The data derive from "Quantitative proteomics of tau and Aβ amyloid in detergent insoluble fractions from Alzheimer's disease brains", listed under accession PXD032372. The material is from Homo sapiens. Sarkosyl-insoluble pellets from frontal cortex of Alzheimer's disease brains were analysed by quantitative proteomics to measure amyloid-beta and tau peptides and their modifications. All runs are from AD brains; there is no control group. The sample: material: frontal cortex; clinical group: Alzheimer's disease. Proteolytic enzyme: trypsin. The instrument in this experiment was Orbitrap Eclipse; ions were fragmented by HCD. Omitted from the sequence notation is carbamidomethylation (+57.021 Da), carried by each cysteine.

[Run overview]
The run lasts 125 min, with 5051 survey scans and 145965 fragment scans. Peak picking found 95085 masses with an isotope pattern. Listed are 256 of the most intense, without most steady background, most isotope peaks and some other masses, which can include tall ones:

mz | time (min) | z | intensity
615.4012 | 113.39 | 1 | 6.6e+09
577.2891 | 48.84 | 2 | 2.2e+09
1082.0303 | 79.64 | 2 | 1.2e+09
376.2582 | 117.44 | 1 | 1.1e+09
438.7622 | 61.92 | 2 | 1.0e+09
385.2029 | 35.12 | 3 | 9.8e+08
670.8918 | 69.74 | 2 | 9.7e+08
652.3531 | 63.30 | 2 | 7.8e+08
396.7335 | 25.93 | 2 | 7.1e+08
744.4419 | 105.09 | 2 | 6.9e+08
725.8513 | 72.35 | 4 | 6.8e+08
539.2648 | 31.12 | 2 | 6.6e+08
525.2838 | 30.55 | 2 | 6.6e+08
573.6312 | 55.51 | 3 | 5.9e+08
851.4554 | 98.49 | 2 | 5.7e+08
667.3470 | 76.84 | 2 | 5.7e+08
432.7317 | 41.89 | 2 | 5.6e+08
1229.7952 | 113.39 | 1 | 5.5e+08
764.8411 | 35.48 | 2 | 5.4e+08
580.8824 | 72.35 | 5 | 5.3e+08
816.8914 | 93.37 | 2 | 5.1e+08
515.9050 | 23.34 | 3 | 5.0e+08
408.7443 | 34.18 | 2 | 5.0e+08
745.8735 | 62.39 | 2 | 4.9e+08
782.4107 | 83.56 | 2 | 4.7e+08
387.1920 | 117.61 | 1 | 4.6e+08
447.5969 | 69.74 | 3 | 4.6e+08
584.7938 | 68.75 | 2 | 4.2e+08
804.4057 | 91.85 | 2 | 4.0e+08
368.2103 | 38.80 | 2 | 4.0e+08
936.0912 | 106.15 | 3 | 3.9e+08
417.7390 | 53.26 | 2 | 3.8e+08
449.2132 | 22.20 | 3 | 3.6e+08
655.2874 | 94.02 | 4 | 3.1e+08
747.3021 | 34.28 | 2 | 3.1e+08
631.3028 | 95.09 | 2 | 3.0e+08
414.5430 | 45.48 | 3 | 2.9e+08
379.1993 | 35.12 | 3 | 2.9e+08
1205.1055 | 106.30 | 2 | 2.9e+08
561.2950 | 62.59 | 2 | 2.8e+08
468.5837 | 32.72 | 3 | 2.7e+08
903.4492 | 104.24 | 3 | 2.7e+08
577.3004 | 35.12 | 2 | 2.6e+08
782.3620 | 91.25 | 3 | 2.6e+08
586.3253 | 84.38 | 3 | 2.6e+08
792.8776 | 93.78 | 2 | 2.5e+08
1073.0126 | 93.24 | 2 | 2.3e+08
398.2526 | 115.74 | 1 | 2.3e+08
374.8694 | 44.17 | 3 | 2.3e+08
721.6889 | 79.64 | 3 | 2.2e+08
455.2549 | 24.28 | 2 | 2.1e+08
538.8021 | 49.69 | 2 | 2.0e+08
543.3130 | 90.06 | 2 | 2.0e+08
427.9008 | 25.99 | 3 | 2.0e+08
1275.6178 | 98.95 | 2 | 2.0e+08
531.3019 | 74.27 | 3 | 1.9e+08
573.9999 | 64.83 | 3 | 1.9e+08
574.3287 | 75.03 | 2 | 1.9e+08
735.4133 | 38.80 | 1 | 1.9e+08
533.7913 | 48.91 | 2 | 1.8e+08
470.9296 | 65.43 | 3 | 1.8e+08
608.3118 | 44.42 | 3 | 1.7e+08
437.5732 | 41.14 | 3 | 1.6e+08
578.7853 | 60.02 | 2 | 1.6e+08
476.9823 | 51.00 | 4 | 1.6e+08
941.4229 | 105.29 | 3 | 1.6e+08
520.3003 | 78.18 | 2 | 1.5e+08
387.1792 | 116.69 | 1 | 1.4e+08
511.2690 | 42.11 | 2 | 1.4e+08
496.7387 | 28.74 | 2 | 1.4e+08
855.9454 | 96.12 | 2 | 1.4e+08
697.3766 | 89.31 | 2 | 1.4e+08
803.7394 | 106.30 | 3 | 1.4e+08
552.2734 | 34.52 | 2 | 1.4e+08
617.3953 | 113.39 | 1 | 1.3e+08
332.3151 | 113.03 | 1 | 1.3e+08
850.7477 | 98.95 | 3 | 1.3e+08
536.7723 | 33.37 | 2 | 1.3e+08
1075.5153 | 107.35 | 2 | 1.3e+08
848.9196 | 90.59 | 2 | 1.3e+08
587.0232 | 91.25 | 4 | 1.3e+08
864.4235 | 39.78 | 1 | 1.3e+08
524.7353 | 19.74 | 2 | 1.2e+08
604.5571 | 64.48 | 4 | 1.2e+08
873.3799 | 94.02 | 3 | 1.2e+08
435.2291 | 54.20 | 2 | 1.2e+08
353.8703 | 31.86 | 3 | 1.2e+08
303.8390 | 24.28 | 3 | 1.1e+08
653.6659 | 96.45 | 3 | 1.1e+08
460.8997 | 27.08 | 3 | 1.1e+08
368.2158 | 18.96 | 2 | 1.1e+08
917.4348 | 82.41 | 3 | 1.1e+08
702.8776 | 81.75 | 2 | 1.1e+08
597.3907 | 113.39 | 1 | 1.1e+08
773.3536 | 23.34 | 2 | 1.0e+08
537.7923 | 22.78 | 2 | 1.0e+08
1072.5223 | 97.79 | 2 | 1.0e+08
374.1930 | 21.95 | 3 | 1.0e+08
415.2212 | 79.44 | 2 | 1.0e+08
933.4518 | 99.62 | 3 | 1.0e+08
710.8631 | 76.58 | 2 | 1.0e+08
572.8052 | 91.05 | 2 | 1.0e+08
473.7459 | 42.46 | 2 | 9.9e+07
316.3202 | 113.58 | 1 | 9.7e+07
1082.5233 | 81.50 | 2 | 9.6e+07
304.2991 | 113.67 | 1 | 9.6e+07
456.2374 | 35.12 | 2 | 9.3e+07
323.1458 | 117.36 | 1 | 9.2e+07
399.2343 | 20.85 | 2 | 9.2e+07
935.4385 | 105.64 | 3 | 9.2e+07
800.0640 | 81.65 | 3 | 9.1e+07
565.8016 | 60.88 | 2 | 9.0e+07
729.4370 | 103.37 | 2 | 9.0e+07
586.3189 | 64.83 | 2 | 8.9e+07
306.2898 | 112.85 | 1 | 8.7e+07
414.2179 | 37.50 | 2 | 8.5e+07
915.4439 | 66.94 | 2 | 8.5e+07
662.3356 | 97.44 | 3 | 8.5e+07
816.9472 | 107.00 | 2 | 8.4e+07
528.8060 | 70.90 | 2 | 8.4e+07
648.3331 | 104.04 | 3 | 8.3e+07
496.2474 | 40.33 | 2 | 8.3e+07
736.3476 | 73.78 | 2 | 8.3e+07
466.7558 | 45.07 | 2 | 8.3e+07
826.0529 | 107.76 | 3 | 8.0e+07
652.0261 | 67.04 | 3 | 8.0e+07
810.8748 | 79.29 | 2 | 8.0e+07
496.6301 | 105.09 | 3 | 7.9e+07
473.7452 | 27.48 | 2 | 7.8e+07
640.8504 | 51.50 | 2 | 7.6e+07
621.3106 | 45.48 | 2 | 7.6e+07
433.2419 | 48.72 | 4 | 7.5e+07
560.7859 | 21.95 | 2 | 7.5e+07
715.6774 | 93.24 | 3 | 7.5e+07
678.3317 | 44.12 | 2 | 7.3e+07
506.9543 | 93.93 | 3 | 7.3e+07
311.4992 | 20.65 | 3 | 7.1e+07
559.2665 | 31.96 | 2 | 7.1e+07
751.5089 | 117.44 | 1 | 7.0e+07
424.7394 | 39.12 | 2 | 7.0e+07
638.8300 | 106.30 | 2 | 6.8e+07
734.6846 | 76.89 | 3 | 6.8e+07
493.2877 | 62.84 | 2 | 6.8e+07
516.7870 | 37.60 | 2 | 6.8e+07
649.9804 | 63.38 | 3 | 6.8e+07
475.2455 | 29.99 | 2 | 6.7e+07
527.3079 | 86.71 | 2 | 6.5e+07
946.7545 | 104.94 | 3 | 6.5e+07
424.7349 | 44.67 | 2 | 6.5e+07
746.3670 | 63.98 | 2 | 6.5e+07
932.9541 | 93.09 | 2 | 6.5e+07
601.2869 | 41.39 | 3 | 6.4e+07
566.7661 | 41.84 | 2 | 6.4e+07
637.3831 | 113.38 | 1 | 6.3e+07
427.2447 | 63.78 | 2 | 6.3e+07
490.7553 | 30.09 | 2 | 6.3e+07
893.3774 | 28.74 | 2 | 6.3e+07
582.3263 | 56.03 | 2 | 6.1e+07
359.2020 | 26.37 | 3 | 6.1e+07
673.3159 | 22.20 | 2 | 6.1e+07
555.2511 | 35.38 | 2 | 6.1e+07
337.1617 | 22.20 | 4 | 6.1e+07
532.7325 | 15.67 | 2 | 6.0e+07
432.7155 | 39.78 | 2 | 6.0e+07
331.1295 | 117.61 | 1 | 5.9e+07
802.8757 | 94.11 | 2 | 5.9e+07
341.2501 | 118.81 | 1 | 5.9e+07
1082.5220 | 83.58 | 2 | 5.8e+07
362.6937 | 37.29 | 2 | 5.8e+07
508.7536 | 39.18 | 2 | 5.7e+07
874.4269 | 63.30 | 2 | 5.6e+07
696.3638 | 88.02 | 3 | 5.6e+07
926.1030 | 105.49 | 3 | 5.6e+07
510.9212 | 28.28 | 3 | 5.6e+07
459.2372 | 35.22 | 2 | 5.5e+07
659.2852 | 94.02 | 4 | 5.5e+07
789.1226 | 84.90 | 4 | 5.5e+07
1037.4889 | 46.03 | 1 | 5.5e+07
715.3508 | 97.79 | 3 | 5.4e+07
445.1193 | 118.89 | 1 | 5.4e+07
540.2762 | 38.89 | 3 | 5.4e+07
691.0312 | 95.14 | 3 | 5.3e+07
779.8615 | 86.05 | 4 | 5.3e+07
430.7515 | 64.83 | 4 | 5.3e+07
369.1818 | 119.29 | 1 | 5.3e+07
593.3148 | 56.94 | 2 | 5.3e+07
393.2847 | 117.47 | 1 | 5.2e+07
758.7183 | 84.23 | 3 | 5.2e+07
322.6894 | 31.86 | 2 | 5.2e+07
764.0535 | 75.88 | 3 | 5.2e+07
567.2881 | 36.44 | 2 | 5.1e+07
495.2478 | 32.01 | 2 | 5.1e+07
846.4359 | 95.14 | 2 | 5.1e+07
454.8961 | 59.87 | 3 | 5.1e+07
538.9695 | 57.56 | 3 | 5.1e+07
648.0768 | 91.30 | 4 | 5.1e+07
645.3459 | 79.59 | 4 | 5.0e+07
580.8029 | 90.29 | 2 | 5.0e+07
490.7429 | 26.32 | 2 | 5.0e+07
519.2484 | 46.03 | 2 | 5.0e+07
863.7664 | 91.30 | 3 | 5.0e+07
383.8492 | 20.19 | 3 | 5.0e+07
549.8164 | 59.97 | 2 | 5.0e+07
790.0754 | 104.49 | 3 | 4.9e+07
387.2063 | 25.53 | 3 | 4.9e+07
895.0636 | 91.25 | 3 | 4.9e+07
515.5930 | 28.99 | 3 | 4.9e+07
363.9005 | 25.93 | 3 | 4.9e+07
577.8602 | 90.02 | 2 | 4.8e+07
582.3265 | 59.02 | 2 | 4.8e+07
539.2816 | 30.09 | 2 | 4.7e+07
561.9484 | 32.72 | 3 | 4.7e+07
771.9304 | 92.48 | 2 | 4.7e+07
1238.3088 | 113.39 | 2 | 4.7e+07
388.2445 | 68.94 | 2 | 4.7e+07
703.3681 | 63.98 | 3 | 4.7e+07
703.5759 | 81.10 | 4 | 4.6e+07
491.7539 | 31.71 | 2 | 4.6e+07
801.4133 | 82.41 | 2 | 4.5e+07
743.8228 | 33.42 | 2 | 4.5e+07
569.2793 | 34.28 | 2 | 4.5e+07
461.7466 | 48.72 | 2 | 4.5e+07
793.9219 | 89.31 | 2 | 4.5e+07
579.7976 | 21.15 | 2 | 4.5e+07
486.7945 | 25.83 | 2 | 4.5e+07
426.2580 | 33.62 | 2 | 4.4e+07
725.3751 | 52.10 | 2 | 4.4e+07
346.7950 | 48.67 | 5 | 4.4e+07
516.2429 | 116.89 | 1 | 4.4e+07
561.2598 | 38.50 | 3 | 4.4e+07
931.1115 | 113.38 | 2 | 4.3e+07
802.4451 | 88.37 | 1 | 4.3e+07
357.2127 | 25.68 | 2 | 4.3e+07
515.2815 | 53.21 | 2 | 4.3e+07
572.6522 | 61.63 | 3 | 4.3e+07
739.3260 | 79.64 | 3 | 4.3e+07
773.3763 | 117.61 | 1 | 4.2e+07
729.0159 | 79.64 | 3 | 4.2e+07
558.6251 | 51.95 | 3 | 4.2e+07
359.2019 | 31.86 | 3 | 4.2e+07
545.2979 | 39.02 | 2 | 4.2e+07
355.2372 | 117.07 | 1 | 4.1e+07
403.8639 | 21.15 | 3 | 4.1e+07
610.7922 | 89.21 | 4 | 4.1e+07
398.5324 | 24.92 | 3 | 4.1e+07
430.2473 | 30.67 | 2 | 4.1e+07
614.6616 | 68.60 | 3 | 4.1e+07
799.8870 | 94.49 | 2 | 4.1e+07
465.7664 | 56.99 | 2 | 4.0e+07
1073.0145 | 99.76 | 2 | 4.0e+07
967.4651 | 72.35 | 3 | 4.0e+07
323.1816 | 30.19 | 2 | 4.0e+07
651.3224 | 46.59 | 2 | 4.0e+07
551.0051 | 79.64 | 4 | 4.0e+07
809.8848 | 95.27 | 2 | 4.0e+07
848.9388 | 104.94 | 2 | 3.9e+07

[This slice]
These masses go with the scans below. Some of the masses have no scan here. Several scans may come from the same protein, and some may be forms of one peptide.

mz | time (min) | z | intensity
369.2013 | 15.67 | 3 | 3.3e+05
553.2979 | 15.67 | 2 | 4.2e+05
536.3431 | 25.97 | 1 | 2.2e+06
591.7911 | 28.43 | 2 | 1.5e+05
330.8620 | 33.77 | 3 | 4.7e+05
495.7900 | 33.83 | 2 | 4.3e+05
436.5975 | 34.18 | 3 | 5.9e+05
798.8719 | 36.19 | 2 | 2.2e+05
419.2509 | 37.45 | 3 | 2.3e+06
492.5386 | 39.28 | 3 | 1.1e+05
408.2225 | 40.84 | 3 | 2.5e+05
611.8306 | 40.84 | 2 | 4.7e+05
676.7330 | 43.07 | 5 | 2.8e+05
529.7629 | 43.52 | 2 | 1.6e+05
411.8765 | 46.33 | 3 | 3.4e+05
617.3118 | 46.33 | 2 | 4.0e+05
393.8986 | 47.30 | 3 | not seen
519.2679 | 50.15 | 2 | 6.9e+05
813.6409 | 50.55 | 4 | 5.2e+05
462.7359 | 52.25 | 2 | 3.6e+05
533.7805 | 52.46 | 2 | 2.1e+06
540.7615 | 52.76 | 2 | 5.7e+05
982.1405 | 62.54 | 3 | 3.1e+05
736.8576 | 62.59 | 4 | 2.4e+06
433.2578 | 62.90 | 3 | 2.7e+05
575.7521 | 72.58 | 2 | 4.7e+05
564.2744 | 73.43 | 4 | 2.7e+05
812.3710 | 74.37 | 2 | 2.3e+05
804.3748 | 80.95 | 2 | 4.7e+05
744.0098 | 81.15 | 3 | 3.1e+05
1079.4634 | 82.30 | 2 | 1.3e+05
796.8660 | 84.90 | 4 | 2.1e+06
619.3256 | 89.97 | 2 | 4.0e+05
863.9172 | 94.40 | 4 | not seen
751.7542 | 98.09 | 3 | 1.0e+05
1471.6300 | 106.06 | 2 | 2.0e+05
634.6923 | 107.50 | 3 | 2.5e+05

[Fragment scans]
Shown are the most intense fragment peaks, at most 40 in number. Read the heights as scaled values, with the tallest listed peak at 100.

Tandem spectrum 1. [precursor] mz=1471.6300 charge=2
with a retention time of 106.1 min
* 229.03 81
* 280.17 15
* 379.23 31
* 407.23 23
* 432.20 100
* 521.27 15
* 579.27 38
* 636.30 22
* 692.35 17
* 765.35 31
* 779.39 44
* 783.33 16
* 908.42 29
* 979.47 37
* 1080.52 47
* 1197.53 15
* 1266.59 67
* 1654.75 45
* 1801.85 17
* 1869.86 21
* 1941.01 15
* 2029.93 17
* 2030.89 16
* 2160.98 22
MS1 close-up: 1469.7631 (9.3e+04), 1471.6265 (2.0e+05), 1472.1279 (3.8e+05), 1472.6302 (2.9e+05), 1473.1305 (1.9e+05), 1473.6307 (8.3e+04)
Proposed sequence: EPVVNDEMCDVCEVWTAESLFPCR (0.90)
Source protein: PHD finger protein 24 (PHF24, Q9UPV7)
Assignments:
ion	m/z
b4-H2O	407.23
y3	432.20
b5-H2O	521.27
y4	579.27
b6-H2O	636.30
y5	692.35
b7-H2O	765.35
y6	779.39
y7	908.42
y8	979.47
y9	1080.52
y10	1266.59
y13	1654.75

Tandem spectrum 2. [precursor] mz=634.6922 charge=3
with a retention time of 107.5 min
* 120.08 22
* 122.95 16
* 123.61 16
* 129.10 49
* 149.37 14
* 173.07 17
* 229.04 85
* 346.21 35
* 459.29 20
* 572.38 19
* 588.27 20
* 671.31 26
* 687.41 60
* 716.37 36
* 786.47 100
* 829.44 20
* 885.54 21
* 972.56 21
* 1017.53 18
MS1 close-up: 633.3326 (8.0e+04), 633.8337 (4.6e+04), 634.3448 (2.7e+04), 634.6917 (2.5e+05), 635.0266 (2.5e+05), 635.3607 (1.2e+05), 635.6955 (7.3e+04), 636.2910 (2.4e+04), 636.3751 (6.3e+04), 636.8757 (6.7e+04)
Proposed sequence: KLPN[+0.9840]DFLTSVVDLIGAAK (0.90)
Source protein: Connector enhancer of kinase suppressor of ras 2 (CNKSR2, Q8WXI2)
Assignments:
ion	m/z
Imm-F	120.08
y1-H2O	129.10
y4	346.21
y5	459.29
y6	572.38
int(PN[+0.9840]DFL)	588.27
y7	687.41
b6	716.37
y8	786.47
b7	829.44
y9	885.54
y10	972.56
b9	1017.53

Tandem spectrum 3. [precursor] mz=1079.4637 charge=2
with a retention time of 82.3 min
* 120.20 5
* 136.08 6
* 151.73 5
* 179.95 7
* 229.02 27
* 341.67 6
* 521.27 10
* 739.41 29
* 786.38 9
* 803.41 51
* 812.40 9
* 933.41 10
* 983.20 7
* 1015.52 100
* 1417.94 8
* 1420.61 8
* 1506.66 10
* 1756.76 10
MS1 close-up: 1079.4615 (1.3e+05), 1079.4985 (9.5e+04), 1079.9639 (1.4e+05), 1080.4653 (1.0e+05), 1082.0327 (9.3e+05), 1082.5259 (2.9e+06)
Proposed sequence: LCQSYSEDFSENQFFTR (0.60); something else (0.40)
Source protein: Protein unc-13 homolog C (UNC13C, Q8NB66), if the peptide is right
Assignments:
ion	m/z
Imm-Y	136.08
y6	812.40
y12	1506.66
y14	1756.76

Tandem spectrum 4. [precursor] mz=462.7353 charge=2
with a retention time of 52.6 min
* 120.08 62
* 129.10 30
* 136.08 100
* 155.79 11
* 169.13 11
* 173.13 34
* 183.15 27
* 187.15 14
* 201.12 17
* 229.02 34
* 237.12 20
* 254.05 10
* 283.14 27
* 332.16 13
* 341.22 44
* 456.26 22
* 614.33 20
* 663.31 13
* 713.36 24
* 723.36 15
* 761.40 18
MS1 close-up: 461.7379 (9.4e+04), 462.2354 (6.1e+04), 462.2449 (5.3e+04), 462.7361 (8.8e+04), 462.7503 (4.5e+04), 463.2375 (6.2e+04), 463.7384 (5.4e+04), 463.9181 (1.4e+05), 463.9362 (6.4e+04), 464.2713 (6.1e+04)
Proposed sequence: YFICPPK (0.75); something else (0.25)
Source protein: CAP-Gly domain-containing linker protein 3 (CLIP3, Q96DZ5), if the peptide is right
Assignments:
ion	m/z
Imm-F	120.08
y1-H2O	129.10
Imm-Y	136.08
a2	283.14
y3	341.22
y5	614.33
b5-H2O	663.31
y6	761.40

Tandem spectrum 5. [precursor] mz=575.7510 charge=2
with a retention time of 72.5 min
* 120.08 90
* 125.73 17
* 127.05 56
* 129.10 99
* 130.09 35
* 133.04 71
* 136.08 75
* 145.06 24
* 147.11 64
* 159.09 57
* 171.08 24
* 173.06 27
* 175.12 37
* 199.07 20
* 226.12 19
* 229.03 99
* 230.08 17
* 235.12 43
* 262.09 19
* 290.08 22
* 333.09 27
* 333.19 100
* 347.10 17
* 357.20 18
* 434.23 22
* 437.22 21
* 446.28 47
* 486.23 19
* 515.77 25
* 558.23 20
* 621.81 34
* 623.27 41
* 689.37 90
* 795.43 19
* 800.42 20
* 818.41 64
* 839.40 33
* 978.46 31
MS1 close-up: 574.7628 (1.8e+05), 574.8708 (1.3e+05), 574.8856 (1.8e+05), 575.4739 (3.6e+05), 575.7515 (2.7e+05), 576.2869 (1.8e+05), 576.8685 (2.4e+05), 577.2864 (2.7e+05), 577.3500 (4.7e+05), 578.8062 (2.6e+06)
Proposed sequence: GDCEGWLWK (0.99)
Source protein: Connector enhancer of kinase suppressor of ras 2 (CNKSR2, Q8WXI2)
Assignments:
ion	m/z
y1-H2O	129.10
y1-NH3	130.09
Imm-C(cam)	133.04
a2	145.06
y1	147.11
Imm-W	159.09
b2	173.06
b3	333.09
y2	333.19
int(CEG)	347.10
y3	446.28
int(EGWL)	486.23
y5	689.37
y6-H2O	800.42
y6	818.41
y7	978.46

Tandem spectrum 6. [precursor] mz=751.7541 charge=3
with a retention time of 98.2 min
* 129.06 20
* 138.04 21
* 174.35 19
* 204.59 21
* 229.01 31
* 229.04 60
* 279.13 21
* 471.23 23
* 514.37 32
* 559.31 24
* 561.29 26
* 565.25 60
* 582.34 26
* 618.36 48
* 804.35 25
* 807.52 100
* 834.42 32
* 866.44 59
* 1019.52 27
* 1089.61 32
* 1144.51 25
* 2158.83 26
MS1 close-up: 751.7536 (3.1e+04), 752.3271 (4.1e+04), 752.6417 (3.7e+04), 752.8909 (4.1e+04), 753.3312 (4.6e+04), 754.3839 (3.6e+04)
Proposed sequence: VRLEPVLPCVAALSSVGTLDR picked at isotope +1 (0.60); something else (0.40)
Source protein: Arf-GAP with coiled-coil, ANK repeat and PH domain-containing protein 3 (ACAP3, Q96P50), if the peptide is right
Assignments:
ion	m/z
y5	561.29
b10++	582.34
b7	807.52
y8	834.42
y11	1089.61

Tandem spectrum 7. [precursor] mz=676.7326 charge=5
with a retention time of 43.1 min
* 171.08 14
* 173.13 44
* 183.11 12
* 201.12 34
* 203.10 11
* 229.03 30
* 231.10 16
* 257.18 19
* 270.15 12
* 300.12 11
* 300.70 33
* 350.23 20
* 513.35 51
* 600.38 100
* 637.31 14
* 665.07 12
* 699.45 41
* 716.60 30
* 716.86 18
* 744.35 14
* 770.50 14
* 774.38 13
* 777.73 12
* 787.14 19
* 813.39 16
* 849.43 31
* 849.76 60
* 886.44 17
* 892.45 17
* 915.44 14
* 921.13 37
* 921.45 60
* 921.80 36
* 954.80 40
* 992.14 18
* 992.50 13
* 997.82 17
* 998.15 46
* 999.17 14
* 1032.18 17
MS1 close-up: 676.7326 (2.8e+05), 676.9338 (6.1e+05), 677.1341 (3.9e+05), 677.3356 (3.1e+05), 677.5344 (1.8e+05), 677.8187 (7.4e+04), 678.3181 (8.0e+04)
Proposed sequence: LSSTETSQSQSSHEEFRQEVTGSSAVSPIRK (0.90)
Source protein: Connector enhancer of kinase suppressor of ras 2 (CNKSR2, Q8WXI2)
Assignments:
ion	m/z
a2	173.13
b2-H2O	183.11
b2	201.12
int(TE-CO)	203.10
int(TE)	231.10
y4++	257.18
b3-H2O	270.15
y5++	300.70
y6++	350.23
y4	513.35
y5	600.38
y6	699.45
y7	770.50
y21+++	777.73
y23+++	849.43
y23+++ iso1	849.76
y25+++	921.13
y26+++	954.80
y27+++	997.82
y27+++ iso1	998.15

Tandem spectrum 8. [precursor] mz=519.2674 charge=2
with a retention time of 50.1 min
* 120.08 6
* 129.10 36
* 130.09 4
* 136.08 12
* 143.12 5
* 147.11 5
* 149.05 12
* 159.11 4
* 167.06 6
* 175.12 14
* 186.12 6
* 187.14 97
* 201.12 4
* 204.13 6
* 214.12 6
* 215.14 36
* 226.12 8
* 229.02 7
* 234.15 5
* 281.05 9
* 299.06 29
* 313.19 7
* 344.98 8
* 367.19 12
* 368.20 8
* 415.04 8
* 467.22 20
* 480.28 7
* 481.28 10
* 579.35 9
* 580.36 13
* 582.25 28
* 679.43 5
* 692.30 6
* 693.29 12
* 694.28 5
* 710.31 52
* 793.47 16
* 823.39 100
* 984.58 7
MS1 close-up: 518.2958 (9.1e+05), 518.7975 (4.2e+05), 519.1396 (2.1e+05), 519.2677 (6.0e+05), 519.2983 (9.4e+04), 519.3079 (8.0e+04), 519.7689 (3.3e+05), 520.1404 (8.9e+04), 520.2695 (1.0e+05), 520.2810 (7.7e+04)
Proposed sequence: TLLQDYER (0.99)
Source protein: G-protein-signaling modulator 1 (GPSM1, Q86YR5)
Assignments:
ion	m/z
Imm-Y	136.08
y1	175.12
a2	187.14
b2	215.14
y3	467.22
y4	582.25
y5-H2O	692.30
y5-NH3	693.29
y5	710.31
y6	823.39

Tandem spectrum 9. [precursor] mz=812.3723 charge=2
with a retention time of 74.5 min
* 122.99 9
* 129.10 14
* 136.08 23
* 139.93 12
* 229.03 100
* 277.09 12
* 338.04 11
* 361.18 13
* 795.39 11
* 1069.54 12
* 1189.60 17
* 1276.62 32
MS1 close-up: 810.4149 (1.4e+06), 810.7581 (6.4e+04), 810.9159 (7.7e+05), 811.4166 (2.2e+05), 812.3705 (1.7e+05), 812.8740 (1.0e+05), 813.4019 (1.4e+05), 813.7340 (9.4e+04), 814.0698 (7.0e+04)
Proposed sequence: M[+15.9949]EASCLELALEGER (0.90)
Source protein: G-protein-signaling modulator 1 (GPSM1, Q86YR5) (or a close relative)
Assignments:
ion	m/z
b2	277.09
y3	361.18
y10	1189.60
y11	1276.62

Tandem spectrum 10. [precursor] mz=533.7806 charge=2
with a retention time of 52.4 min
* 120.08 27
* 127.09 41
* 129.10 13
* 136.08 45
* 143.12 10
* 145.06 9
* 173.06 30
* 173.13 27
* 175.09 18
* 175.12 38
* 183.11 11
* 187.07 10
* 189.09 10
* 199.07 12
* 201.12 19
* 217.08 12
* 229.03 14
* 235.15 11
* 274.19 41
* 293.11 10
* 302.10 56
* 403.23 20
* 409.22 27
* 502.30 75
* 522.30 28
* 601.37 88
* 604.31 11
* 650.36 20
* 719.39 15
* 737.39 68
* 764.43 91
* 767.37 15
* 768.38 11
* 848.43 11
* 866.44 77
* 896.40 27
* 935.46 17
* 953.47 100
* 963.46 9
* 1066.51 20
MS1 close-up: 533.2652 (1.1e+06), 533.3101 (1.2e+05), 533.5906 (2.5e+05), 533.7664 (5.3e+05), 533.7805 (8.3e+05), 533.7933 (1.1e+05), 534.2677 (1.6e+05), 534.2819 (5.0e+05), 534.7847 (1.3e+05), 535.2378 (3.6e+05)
Proposed sequence: LSESQLSFR (0.99)
Source protein: RNA-binding protein 14 (RBM14, Q96PK6)
Assignments:
ion	m/z
Imm-F	120.08
a2	173.13
y1	175.12
b2-H2O	183.11
int(SE-CO)	189.09
int(SE-H2O)	199.07
b2	201.12
int(SE)	217.08
y3	409.22
y4	522.30
y5	650.36
y6-H2O	719.39
y6	737.39
y7-H2O	848.43
y7	866.44
y8-H2O	935.46
y8	953.47
Further peaks fit a co-eluting peptide: AMDTLGIEYGDKER, charge 3, m/z 533.25; its peaks: y5 604.31, y6 767.37, y7 896.40, y9 1066.51

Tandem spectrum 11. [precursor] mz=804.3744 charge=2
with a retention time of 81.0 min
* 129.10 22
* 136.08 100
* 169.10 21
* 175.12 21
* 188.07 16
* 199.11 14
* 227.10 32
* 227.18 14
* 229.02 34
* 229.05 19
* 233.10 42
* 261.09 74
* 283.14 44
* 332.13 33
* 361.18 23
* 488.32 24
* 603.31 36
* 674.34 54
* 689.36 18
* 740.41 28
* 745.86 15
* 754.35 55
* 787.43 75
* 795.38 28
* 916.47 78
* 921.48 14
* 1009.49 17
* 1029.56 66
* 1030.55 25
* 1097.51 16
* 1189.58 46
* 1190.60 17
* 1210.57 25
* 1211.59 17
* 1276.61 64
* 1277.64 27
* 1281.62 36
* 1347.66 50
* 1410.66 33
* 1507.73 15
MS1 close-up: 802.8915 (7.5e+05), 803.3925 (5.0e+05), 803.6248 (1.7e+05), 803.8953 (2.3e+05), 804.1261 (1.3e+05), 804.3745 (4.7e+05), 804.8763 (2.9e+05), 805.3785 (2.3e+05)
Against scan 9, this peptide measures about 16.00 Da lighter. Recurring here: scan 9's y3, y10 and y11. Moved by the same mass: scan 9's b2 to 261.09.
Proposed sequence: MEASCLELALEGER (0.99)
Source protein: G-protein-signaling modulator 1 (GPSM1, Q86YR5) (or a close relative)
Assignments:
ion	m/z
y1	175.12
a2	233.10
b2	261.09
b3	332.13
y3	361.18
y5	603.31
y6	674.34
y7	787.43
prec-H2O++	795.38
y8	916.47
y9	1029.56
y10	1189.58
y11	1276.61
y12	1347.66

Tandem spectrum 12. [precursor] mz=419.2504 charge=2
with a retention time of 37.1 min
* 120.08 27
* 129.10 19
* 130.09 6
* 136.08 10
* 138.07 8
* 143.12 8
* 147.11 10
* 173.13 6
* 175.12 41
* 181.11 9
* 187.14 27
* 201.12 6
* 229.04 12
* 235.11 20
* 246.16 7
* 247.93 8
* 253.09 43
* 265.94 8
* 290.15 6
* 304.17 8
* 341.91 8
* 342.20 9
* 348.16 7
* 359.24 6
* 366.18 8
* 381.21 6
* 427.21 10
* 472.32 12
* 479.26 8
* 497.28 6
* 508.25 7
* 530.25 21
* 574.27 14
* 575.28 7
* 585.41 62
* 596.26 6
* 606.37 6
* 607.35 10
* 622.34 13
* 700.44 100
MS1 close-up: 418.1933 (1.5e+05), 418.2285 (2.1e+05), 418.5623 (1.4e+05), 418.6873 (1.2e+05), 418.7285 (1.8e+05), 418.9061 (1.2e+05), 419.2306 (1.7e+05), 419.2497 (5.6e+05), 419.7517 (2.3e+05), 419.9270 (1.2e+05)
Proposed sequence: HDLLLAR (0.99)
Source protein: G-protein-signaling modulator 1 (GPSM1, Q86YR5)
Assignments:
ion	m/z
y1	175.12
y2	246.16
b2	253.09
y6-NH3++	342.20
b3-H2O	348.16
y3	359.24
b3	366.18
y4	472.32
b4	479.26
y5	585.41
y6	700.44

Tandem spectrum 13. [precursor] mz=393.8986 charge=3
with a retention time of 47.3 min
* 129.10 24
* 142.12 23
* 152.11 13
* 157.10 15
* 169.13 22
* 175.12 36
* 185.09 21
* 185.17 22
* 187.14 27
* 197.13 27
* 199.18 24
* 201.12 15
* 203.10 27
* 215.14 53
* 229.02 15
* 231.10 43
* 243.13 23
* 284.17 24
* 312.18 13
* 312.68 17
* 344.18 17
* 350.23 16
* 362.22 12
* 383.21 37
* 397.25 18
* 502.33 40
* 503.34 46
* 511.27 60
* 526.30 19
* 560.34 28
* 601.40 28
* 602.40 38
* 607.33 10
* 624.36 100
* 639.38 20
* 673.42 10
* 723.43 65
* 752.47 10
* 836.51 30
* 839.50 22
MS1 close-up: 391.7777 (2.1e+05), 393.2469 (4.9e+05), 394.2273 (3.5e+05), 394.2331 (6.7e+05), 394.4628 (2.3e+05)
Proposed sequence: LTELVLQAHR (0.99)
Source protein: Ras-related protein Rab-15 (RAB15, P59190)
Assignments:
ion	m/z
y1	175.12
a2	187.14
b2-H2O	197.13
int(TE-CO)	203.10
b2	215.14
int(TE)	231.10
int(EL)	243.13
y2	312.18
y5++	312.68
b3	344.18
y6++	362.22
y3	383.21
y4	511.27
y5-NH3	607.33
y5	624.36
y6	723.43
y7	836.51

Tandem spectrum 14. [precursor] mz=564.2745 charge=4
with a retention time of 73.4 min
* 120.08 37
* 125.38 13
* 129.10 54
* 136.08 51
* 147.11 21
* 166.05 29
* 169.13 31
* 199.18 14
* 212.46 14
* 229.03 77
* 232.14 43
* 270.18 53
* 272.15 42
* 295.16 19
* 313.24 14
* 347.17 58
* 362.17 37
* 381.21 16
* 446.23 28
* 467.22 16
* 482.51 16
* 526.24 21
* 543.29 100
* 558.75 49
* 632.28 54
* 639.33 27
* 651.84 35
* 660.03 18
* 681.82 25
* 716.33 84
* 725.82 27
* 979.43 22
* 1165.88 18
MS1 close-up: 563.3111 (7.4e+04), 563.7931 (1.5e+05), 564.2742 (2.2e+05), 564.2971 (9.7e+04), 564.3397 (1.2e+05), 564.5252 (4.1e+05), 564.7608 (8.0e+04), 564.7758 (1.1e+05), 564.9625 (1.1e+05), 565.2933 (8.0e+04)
Proposed sequence: TSAKEEDAFHFVSYVPVN[+0.9840]GR (0.90)
Source protein: Ubiquitin carboxyl-terminal hydrolase isozyme L5 (UCHL5, Q9Y5K5)
Assignments:
ion	m/z
Imm-F	120.08
Imm-Y	136.08
y2	232.14
y5++	272.15
y3	347.17
y4	446.23
y5	543.29
b10++	558.75
b11++	632.28
b12++	681.82
b13-H2O++	716.33
b9	979.43

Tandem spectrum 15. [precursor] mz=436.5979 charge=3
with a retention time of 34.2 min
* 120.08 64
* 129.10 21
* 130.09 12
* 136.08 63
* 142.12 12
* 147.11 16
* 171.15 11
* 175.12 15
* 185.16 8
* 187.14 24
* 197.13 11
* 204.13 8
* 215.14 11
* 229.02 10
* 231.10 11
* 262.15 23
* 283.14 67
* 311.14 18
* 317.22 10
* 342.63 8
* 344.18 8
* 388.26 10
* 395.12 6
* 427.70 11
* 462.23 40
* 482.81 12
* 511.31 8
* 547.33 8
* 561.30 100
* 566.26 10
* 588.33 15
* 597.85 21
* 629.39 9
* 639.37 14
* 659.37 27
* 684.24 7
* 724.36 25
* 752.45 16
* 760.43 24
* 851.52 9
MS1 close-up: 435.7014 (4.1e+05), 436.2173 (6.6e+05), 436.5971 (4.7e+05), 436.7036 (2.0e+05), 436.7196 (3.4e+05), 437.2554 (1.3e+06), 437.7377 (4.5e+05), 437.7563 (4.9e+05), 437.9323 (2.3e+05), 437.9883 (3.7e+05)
Relative to scan 13, the neutral mass is about 128.10 Da heavier. Recurring here: scan 13's b2 and b3. Shifted by that mass: scan 13's y3 to 511.31 (y4 here), y4 to 639.37 (y5 here), y5 to 752.45 (y6 here), y6 to 851.52 (y7 here).
Proposed sequence: LTELVLQAHRK (0.99)
Source protein: Ras-related protein Rab-15 (RAB15, P59190)
Assignments:
ion	m/z
y1-H2O	129.10
y1-NH3	130.09
y1	147.11
a2	187.14
b2-H2O	197.13
b2	215.14
b3	344.18
y8++	482.81
y4	511.31
y9++	547.33
y10++	597.85
y5	639.37
y6	752.45
y7	851.52

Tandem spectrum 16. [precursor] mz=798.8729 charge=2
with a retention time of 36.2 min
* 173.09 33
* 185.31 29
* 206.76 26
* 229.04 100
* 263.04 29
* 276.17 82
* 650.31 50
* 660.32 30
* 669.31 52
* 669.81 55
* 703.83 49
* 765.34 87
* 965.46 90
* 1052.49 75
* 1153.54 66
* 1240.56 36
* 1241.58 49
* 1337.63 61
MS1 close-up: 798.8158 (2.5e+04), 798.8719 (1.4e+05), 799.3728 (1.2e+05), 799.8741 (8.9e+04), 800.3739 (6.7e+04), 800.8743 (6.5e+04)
Proposed sequence: TASPSTSSIDSATDTR (0.99)
Source protein: Arf-GAP with coiled-coil, ANK repeat and PH domain-containing protein 3 (ACAP3, Q96P50)
Assignments:
ion	m/z
b2	173.09
y2	276.17
y6	650.31
y13-H2O++	660.32
y13++	669.31
y13++ iso1	669.81
y14-H2O++	703.83
y7	765.34
y9	965.46
y10	1052.49
y11	1153.54
y12	1240.56
y12 iso1	1241.58
y13	1337.63

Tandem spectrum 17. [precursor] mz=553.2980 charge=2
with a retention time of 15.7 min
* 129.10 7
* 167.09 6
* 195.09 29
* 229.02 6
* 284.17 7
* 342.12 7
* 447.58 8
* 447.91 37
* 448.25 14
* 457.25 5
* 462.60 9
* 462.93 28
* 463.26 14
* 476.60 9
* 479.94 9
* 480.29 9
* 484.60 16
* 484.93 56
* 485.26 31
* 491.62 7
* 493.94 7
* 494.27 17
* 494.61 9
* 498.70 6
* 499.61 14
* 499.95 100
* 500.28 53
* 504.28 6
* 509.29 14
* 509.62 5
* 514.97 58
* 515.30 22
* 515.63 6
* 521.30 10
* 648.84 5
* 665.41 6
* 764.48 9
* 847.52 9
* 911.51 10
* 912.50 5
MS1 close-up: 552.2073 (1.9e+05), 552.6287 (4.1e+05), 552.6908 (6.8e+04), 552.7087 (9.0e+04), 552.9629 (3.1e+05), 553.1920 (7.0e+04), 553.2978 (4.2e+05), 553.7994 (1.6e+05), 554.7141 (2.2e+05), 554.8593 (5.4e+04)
Proposed sequence: GHM[+15.9949]VGKPVHK (0.90)
Source protein: Connector enhancer of kinase suppressor of ras 2 (CNKSR2, Q8WXI2)
Assignments:
ion	m/z
y1-H2O	129.10
a2	167.09
b2	195.09
y2	284.17
b3	342.12
y4-NH3	463.26
y4	480.29
prec-CH4SO++	521.30
y6	665.41
y7	764.48
y8-CH4SO	847.52
y8	911.51

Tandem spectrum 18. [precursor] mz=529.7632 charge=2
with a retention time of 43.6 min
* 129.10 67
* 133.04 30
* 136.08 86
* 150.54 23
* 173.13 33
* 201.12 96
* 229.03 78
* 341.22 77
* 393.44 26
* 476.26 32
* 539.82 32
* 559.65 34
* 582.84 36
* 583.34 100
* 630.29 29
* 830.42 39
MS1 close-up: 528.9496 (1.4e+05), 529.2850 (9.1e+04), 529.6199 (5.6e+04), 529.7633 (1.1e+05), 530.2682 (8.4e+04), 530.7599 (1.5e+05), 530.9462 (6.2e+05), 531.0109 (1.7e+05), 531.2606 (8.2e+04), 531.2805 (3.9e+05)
Proposed sequence: DITVCEPPK (0.55); DLTVCEPPK (0.20); something else (0.25)
Source protein: Protein LSM14 homolog B (LSM14B, Q9BX40) (or a close relative), if the peptide is right
Assignments (best match):
ion	m/z
y1-H2O	129.10
Imm-C(cam)	133.04
a2	201.12
y3	341.22
y5	630.29
y7	830.42

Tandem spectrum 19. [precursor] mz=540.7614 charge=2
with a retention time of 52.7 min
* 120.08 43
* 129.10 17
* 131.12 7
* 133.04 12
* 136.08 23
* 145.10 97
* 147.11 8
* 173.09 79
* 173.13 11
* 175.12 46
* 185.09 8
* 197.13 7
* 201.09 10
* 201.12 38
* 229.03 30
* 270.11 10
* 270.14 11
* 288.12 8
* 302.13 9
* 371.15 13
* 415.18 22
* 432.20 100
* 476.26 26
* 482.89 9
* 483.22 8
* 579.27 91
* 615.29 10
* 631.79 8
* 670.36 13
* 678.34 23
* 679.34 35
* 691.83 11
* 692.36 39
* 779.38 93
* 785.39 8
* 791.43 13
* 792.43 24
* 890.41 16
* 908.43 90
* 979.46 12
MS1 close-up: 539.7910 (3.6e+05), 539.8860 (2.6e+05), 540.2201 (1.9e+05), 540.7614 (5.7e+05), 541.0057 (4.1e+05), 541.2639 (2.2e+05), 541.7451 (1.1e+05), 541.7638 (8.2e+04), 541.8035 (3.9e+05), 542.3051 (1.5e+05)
Against scan 1, this peptide measures about 1861.74 Da lighter. Shared peaks include scan 1's y3, y4, y5, y6, y7 and y8.
Proposed sequence: TAESLFPCR (0.99)
Source protein: PHD finger protein 24 (PHF24, Q9UPV7)
Assignments:
ion	m/z
Imm-F	120.08
Imm-C(cam)	133.04
a2	145.10
b2	173.09
int(SL-CO)	173.13
y1	175.12
int(AE)	201.09
int(SL)	201.12
int(AES-H2O)	270.11
int(AES)	288.12
b3	302.13
b4-H2O	371.15
y3-NH3	415.18
y3	432.20
y4	579.27
y5	692.36
y6	779.38
y7	908.43
y8	979.46

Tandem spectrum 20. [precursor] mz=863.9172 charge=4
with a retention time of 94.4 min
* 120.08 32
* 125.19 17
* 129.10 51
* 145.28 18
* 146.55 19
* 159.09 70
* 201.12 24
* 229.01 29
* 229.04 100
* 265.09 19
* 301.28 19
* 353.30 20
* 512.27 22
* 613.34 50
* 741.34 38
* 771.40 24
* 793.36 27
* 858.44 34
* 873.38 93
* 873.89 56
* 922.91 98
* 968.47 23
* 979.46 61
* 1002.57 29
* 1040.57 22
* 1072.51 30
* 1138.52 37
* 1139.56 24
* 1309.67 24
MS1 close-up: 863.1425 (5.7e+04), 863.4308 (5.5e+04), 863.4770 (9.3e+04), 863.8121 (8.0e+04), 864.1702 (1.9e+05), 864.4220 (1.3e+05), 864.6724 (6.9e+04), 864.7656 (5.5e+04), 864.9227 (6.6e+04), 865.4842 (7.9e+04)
Proposed sequence: KIPALTENDPETWIVCNFSVDHDSAPLNNR (0.90)
Source protein: Ceramide transfer protein (CERT1, Q9Y5P4)
Assignments:
ion	m/z
Imm-F	120.08
Imm-W	159.09
int(PALTE)	512.27
y5	613.34
y7	771.40
y14++	793.36
y15++	873.38
y16++	922.91
y17++	979.46
y18++	1072.51
y10	1138.52
b12	1309.67

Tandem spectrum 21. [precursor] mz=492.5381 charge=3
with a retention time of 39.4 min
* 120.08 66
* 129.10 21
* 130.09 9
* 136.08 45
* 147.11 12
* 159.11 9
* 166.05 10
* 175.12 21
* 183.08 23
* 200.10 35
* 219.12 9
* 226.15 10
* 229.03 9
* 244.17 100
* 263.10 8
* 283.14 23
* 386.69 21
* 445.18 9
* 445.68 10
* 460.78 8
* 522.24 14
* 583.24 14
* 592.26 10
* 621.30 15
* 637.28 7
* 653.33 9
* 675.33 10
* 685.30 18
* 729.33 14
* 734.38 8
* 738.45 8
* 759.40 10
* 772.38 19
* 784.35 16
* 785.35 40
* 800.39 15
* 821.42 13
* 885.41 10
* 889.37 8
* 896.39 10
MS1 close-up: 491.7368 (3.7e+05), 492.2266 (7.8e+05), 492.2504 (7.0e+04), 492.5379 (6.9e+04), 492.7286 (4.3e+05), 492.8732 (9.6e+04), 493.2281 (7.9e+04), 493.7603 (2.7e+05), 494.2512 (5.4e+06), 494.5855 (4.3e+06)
Proposed sequence: FYFECHNSTDR (0.99)
Source protein: Protein unc-13 homolog C (UNC13C, Q8NB66)
Assignments:
ion	m/z
Imm-F	120.08
Imm-Y	136.08
y1	175.12
a2	283.14
y7++	445.18
y7++ iso1	445.68
y9++	583.24
y5	592.26
y6	729.33
y7	889.37

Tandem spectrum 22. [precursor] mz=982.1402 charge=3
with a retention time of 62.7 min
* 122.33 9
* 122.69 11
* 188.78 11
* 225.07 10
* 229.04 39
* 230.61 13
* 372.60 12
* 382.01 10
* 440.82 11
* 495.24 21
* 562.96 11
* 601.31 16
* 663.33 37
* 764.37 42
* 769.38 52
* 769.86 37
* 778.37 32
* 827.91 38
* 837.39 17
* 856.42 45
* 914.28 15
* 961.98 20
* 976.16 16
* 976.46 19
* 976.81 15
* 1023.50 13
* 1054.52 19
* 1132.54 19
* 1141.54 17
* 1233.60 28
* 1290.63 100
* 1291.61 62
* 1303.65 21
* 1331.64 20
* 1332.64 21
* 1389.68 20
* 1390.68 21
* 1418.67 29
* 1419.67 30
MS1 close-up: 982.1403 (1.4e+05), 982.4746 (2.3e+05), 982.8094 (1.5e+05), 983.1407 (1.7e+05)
Proposed sequence: RFPEAPSCSVSISHVGPIADSSPASSSSK (0.90)
Source protein: PHD finger protein 24 (PHF24, Q9UPV7)
Assignments:
ion	m/z
y5	495.24
b5	601.31
y7	663.33
b14-H2O++	769.38
b14-NH3++	769.86
b14++	778.37
b15++	827.91
y9	837.39
b16++	856.42
prec-NH3+++	976.46
b20++	1054.52
b22-H2O++	1132.54
b22++	1141.54
y13	1233.60
y14	1290.63
a12	1303.65
b12	1331.64
b12 iso1	1332.64
y15	1389.68
a13	1390.68
b13	1418.67
b13 iso1	1419.67

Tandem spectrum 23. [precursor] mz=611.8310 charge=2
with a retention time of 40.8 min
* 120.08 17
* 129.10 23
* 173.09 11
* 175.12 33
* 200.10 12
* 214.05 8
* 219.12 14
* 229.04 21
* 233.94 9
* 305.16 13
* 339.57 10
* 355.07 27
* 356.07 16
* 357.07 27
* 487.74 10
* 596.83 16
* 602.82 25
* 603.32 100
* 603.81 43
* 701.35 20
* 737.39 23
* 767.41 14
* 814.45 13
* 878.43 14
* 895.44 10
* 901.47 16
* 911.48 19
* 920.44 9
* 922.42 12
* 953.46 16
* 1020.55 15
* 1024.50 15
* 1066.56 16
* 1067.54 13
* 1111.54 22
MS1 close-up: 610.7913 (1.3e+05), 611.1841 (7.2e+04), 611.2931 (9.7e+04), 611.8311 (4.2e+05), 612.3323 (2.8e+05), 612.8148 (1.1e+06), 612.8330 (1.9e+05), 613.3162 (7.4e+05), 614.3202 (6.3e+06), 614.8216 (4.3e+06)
Compared with scan 10, this peptide measures about 156.10 Da heavier. The peaks in common include scan 10's y1, y6 and y8.
Proposed sequence: RLSESQLSFR (0.99)
Source protein: RNA-binding protein 14 (RBM14, Q96PK6)
Assignments:
ion	m/z
Imm-F	120.08
y1	175.12
y2-NH3	305.16
prec-H2O++	602.82
prec-NH3++	603.32
b6	701.35
y6	737.39
b7	814.45
b8	901.47
y8	953.46
y9	1066.56

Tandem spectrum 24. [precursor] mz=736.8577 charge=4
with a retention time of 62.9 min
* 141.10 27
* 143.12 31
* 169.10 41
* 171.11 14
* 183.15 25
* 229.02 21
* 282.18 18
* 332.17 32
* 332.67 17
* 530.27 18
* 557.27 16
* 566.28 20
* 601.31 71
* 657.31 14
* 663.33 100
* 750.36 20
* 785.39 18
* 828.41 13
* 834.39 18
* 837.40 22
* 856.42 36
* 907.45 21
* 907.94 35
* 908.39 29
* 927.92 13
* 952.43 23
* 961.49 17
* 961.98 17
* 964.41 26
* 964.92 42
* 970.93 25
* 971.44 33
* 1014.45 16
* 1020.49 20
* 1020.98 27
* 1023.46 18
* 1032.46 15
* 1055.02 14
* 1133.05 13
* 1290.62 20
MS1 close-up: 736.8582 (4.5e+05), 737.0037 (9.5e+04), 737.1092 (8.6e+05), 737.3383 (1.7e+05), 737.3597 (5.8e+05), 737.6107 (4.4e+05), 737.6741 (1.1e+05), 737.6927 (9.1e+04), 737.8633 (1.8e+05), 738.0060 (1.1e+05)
Same neutral mass as scan 22, in a different charge state and at about the same time. Recurring here: that scan's b5, b16++, y7, y9 and y14.
Proposed sequence: RFPEAPSCSVSISHVGPIADSSPASSSSK (0.90)
Source protein: PHD finger protein 24 (PHF24, Q9UPV7)
Assignments:
ion	m/z
int(AP-CO)	141.10
int(AP)	169.10
int(PIA)	282.18
y7++	332.17
b4	530.27
b10-H2O++	557.27
y6	566.28
b5	601.31
b12-H2O++	657.31
y7	663.33
y8	750.36
b7	785.39
y9	837.40
b16++	856.42
y19++	907.45
y10	952.43
b18++	961.49
b9-H2O	1014.45
y11	1023.46
b9	1032.46
b22-NH3++	1133.05
y14	1290.62

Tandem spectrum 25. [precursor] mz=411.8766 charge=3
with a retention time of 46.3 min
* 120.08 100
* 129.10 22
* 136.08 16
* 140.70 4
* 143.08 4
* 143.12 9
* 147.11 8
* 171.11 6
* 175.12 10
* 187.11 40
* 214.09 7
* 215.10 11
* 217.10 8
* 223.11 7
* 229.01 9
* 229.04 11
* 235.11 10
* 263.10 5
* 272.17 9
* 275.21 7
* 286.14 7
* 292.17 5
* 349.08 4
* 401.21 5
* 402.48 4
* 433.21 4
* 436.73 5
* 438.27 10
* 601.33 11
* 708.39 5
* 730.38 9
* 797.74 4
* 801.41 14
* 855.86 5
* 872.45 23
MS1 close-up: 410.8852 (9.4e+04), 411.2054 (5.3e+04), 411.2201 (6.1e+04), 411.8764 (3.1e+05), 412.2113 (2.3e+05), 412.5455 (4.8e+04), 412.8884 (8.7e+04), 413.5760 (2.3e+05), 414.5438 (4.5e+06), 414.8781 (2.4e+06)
Proposed sequence: FDVAAEYYKK (0.99)
Source protein: G-protein-signaling modulator 1 (GPSM1, Q86YR5)
Assignments:
ion	m/z
Imm-F	120.08
y1-H2O	129.10
Imm-Y	136.08
int(AA)	143.08
int(VA-CO)	143.12
y1	147.11
int(VA)	171.11
int(DV-CO)	187.11
int(DV)	215.10
a2	235.11
b2	263.10
y2	275.21
int(DVA)	286.14
int(YK)	292.17
y6++	401.21
b4	433.21
y7++	436.73
y3	438.27
y4	601.33
y5	730.38
y6	801.41
y7	872.45

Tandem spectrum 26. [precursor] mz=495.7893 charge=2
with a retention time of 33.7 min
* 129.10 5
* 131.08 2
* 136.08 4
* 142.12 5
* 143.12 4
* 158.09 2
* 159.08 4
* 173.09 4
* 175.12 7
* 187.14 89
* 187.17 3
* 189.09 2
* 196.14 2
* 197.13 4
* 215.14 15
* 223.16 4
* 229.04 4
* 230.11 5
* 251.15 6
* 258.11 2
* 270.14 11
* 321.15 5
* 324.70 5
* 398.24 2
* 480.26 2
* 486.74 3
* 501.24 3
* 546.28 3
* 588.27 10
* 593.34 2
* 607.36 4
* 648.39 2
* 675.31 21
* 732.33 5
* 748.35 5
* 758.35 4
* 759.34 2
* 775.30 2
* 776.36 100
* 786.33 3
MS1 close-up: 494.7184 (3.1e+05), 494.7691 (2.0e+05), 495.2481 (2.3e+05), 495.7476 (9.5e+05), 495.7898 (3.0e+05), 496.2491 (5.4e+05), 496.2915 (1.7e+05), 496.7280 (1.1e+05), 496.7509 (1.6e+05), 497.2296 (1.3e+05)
Proposed sequence: SAAIHLKPPG (0.90)
Source protein: PHD finger protein 24 (PHF24, Q9UPV7)
Assignments:
ion	m/z
a2	131.08
b2	159.08
y2	173.09
b3	230.11
y3	270.14
y6++	324.70
y4	398.24
b5	480.26
b6	593.34
y6	648.39

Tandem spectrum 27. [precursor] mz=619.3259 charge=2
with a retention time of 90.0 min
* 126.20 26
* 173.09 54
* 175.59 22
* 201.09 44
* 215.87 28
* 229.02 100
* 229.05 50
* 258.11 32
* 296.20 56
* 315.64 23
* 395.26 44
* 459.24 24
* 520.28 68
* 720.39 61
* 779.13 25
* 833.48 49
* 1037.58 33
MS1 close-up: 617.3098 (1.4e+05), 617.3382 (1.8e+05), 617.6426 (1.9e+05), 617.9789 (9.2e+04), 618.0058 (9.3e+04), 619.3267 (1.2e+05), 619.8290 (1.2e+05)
Proposed sequence: AEGFISLPEFK (0.99)
Source protein: Connector enhancer of kinase suppressor of ras 2 (CNKSR2, Q8WXI2)
Assignments:
ion	m/z
a2	173.09
b2	201.09
b3	258.11
y4	520.28
y6	720.39
y7	833.48
y9	1037.58

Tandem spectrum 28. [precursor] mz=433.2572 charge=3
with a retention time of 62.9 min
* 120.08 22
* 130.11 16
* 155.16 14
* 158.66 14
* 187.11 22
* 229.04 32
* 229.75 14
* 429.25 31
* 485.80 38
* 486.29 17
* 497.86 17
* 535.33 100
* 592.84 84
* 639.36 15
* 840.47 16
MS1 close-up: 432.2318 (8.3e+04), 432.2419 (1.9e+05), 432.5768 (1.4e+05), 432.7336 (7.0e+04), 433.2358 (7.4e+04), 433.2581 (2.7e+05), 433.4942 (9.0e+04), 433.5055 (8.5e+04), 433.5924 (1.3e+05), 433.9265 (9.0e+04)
Proposed sequence: IDVIGNEILRR (0.90)
Source protein: CAP-Gly domain-containing linker protein 3 (CLIP3, Q96DZ5)
Assignments:
ion	m/z
y7++	429.25
y8++	485.80
y9++	535.33
y10++	592.84
y7-NH3	840.47

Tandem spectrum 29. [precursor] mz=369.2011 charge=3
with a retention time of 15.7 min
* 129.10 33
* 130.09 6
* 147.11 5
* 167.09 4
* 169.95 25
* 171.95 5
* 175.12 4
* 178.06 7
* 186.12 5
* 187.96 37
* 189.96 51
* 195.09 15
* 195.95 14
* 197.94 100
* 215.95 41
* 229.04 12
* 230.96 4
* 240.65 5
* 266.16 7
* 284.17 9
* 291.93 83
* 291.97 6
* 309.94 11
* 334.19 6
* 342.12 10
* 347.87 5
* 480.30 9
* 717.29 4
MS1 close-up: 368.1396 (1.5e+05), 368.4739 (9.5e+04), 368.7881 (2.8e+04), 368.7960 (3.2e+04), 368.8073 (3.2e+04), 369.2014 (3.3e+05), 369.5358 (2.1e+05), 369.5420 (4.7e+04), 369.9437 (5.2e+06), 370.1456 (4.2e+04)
Same neutral mass as scan 17, at another charge and at about the same time. Shared peaks include that scan's b2, b3, y2 and y4.
Proposed sequence: GHM[+15.9949]VGKPVHK (0.90)
Source protein: Connector enhancer of kinase suppressor of ras 2 (CNKSR2, Q8WXI2)
Assignments:
ion	m/z
y1-H2O	129.10
y1-NH3	130.09
y1	147.11
a2	167.09
b2	195.09
y4++	240.65
y2-H2O	266.16
y2	284.17
b3	342.12
prec-CH4SO+++	347.87
y4	480.30

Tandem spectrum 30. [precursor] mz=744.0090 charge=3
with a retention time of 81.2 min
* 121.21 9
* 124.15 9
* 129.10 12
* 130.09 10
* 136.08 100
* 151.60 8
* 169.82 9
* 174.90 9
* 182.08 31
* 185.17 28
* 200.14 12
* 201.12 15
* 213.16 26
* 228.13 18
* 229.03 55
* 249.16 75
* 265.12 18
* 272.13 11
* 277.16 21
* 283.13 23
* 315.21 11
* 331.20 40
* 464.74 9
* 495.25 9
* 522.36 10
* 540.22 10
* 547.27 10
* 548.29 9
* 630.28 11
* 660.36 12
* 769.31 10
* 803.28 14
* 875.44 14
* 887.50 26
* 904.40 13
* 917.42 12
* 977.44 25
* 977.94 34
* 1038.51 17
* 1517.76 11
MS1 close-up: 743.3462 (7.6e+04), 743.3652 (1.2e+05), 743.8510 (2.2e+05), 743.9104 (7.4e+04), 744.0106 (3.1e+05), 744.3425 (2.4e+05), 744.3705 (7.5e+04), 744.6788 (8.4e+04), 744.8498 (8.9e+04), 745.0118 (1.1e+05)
Proposed sequence: YIFDNCHELYSQLTDPSK (0.90)
Source protein: Protein unc-13 homolog C (UNC13C, Q8NB66)
Assignments:
ion	m/z
y1-H2O	129.10
y1-NH3	130.09
Imm-Y	136.08
a2	249.16
b2	277.16
y3	331.20
b8++	540.22
y5	547.27
y6	660.36
y8	875.44
y16++	977.44
y16++ iso1	977.94
y9	1038.51

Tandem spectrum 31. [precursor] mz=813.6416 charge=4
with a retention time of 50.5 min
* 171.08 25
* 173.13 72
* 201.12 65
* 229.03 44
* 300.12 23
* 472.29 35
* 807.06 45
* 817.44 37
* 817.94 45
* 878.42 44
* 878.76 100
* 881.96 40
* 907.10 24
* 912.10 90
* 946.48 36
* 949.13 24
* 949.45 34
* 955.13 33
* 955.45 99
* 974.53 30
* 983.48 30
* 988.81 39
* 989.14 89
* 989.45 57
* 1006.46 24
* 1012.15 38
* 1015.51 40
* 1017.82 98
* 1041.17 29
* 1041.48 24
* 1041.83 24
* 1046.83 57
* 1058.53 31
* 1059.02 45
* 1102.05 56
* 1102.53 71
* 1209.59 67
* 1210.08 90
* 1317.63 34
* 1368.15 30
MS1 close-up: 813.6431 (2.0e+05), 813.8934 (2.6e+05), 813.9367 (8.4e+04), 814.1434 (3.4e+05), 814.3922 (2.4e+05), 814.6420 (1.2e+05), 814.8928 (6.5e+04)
Compared with scan 7, the neutral mass is about 128.09 Da lighter. The peaks in common include scan 7's b2. Shifted by that mass, divided by the ion's charge: that scan's y5 to 472.29 (y4 here), y25+++ to 878.42 (y24+++ here), y26+++ to 912.10 (y25+++ here), y27+++ to 955.13 (y26+++ here).
Proposed sequence: LSSTETSQSQSSHEEFRQEVTGSSAVSPIR (0.90)
Source protein: Connector enhancer of kinase suppressor of ras 2 (CNKSR2, Q8WXI2)
Assignments:
ion	m/z
a2	173.13
b2	201.12
y4	472.29
y15++	817.44
y15++ iso1	817.94
y24+++	878.42
y24+++ iso1	878.76
y16++	881.96
y25+++	912.10
y17++	946.48
y26+++	955.13
y10	974.53
y27+++	988.81
y27+++ iso1	989.14
y28+++	1017.82
y29+++	1046.83
y19++	1058.53
y19++ iso1	1059.02
y20++	1102.05
y22++	1209.59

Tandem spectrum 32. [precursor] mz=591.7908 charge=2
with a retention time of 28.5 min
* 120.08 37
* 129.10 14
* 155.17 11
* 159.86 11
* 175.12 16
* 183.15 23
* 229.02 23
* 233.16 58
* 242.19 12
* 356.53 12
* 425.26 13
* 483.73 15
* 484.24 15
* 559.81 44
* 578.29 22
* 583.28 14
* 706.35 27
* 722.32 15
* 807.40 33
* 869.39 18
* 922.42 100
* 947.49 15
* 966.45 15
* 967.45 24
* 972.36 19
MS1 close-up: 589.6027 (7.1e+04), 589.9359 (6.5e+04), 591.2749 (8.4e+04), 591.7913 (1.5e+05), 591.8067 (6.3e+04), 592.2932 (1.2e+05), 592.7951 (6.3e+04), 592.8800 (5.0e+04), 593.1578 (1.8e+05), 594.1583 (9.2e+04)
Proposed sequence: FIDTQTSQSR (0.99)
Source protein: Protein unc-13 homolog C (UNC13C, Q8NB66)
Assignments:
ion	m/z
Imm-F	120.08
y1	175.12
a2	233.16
y5	578.29
prec-NH3++	583.28
b6	706.35
y7	807.40
y8	922.42

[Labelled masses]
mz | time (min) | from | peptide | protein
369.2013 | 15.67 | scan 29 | GHM[+15.9949]VGKPVHK | CNKSR2
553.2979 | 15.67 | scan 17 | GHM[+15.9949]VGKPVHK | CNKSR2
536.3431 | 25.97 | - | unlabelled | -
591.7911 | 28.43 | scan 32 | FIDTQTSQSR | UNC13C
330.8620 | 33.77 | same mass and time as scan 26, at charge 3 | SAAIHLKPPG | PHF24
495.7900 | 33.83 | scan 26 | SAAIHLKPPG | PHF24
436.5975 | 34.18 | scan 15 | LTELVLQAHRK | RAB15
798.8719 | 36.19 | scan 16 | TASPSTSSIDSATDTR | ACAP3
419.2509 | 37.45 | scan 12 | HDLLLAR | GPSM1
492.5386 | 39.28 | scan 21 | FYFECHNSTDR | UNC13C
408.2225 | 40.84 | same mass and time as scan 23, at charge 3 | RLSESQLSFR | RBM14
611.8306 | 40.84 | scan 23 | RLSESQLSFR | RBM14
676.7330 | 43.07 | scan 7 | LSSTETSQSQSSHEEFRQEVTGSSAVSPIRK | CNKSR2
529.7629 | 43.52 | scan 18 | DITVCEPPK (uncertain) | LSM14B (or a close relative), if the peptide is right
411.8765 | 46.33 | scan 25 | FDVAAEYYKK | GPSM1
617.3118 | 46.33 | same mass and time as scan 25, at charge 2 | FDVAAEYYKK | GPSM1
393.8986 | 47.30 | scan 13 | LTELVLQAHR | RAB15
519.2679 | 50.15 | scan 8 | TLLQDYER | GPSM1
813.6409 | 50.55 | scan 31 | LSSTETSQSQSSHEEFRQEVTGSSAVSPIR | CNKSR2
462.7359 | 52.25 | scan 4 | YFICPPK (uncertain) | CLIP3, if the peptide is right
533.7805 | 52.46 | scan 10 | LSESQLSFR | RBM14
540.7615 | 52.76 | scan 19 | TAESLFPCR | PHF24
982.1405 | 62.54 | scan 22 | RFPEAPSCSVSISHVGPIADSSPASSSSK | PHF24
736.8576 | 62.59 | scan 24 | RFPEAPSCSVSISHVGPIADSSPASSSSK | PHF24
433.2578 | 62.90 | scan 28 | IDVIGNEILRR | CLIP3
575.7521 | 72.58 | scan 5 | GDCEGWLWK | CNKSR2
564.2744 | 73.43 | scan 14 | TSAKEEDAFHFVSYVPVN[+0.9840]GR | UCHL5
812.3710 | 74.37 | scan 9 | M[+15.9949]EASCLELALEGER | GPSM1 (or a close relative)
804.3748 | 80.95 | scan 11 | MEASCLELALEGER | GPSM1 (or a close relative)
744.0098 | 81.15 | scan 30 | YIFDNCHELYSQLTDPSK | UNC13C
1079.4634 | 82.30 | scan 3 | LCQSYSEDFSENQFFTR (uncertain) | UNC13C, if the peptide is right
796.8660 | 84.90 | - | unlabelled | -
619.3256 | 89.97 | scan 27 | AEGFISLPEFK | CNKSR2
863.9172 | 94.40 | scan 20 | KIPALTENDPETWIVCNFSVDHDSAPLNNR | CERT1
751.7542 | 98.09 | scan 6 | VRLEPVLPCVAALSSVGTLDR picked at isotope +1 (uncertain) | ACAP3, if the peptide is right
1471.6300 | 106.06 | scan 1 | EPVVNDEMCDVCEVWTAESLFPCR | PHF24
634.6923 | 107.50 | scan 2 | KLPN[+0.9840]DFLTSVVDLIGAAK | CNKSR2

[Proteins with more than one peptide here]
- Scans 1, 19, 22, 24 and 26: 4 peptides of PHD finger protein 24 (PHF24, Q9UPV7). These scans cover residues 125-148, 327-355 and 391-400 of its 400 residues.
- Scans 2, 5, 7, 17, 27, 29 and 31: 6 peptides of Connector enhancer of kinase suppressor of ras 2 (CNKSR2, Q8WXI2). These scans cover residues 119-136, 377-386, 571-579, 614-624 and 730-760 of its 1034 residues.
- Scans 8, 9, 11, 12 and 25: 4 peptides of G-protein-signaling modulator 1 (GPSM1, Q86YR5). These scans cover residues 24-37, 91-97, 265-274 and 300-307 of its 675 residues. 1 of the peptides could also come from a close relative.
- Scans 10 and 23: 2 peptides of RNA-binding protein 14 (RBM14, Q96PK6). These scans cover residues 616-625 of its 669 residues.
- Scans 13 and 15: 2 peptides of Ras-related protein Rab-15 (RAB15, P59190). These scans cover residues 165-175 of its 212 residues.
- Scans 21, 30 and 32: 3 peptides of Protein unc-13 homolog C (UNC13C, Q8NB66). These scans cover residues 1271-1281, 1556-1573 and 2028-2037 of its 2214 residues. Scan 3 may belong here too.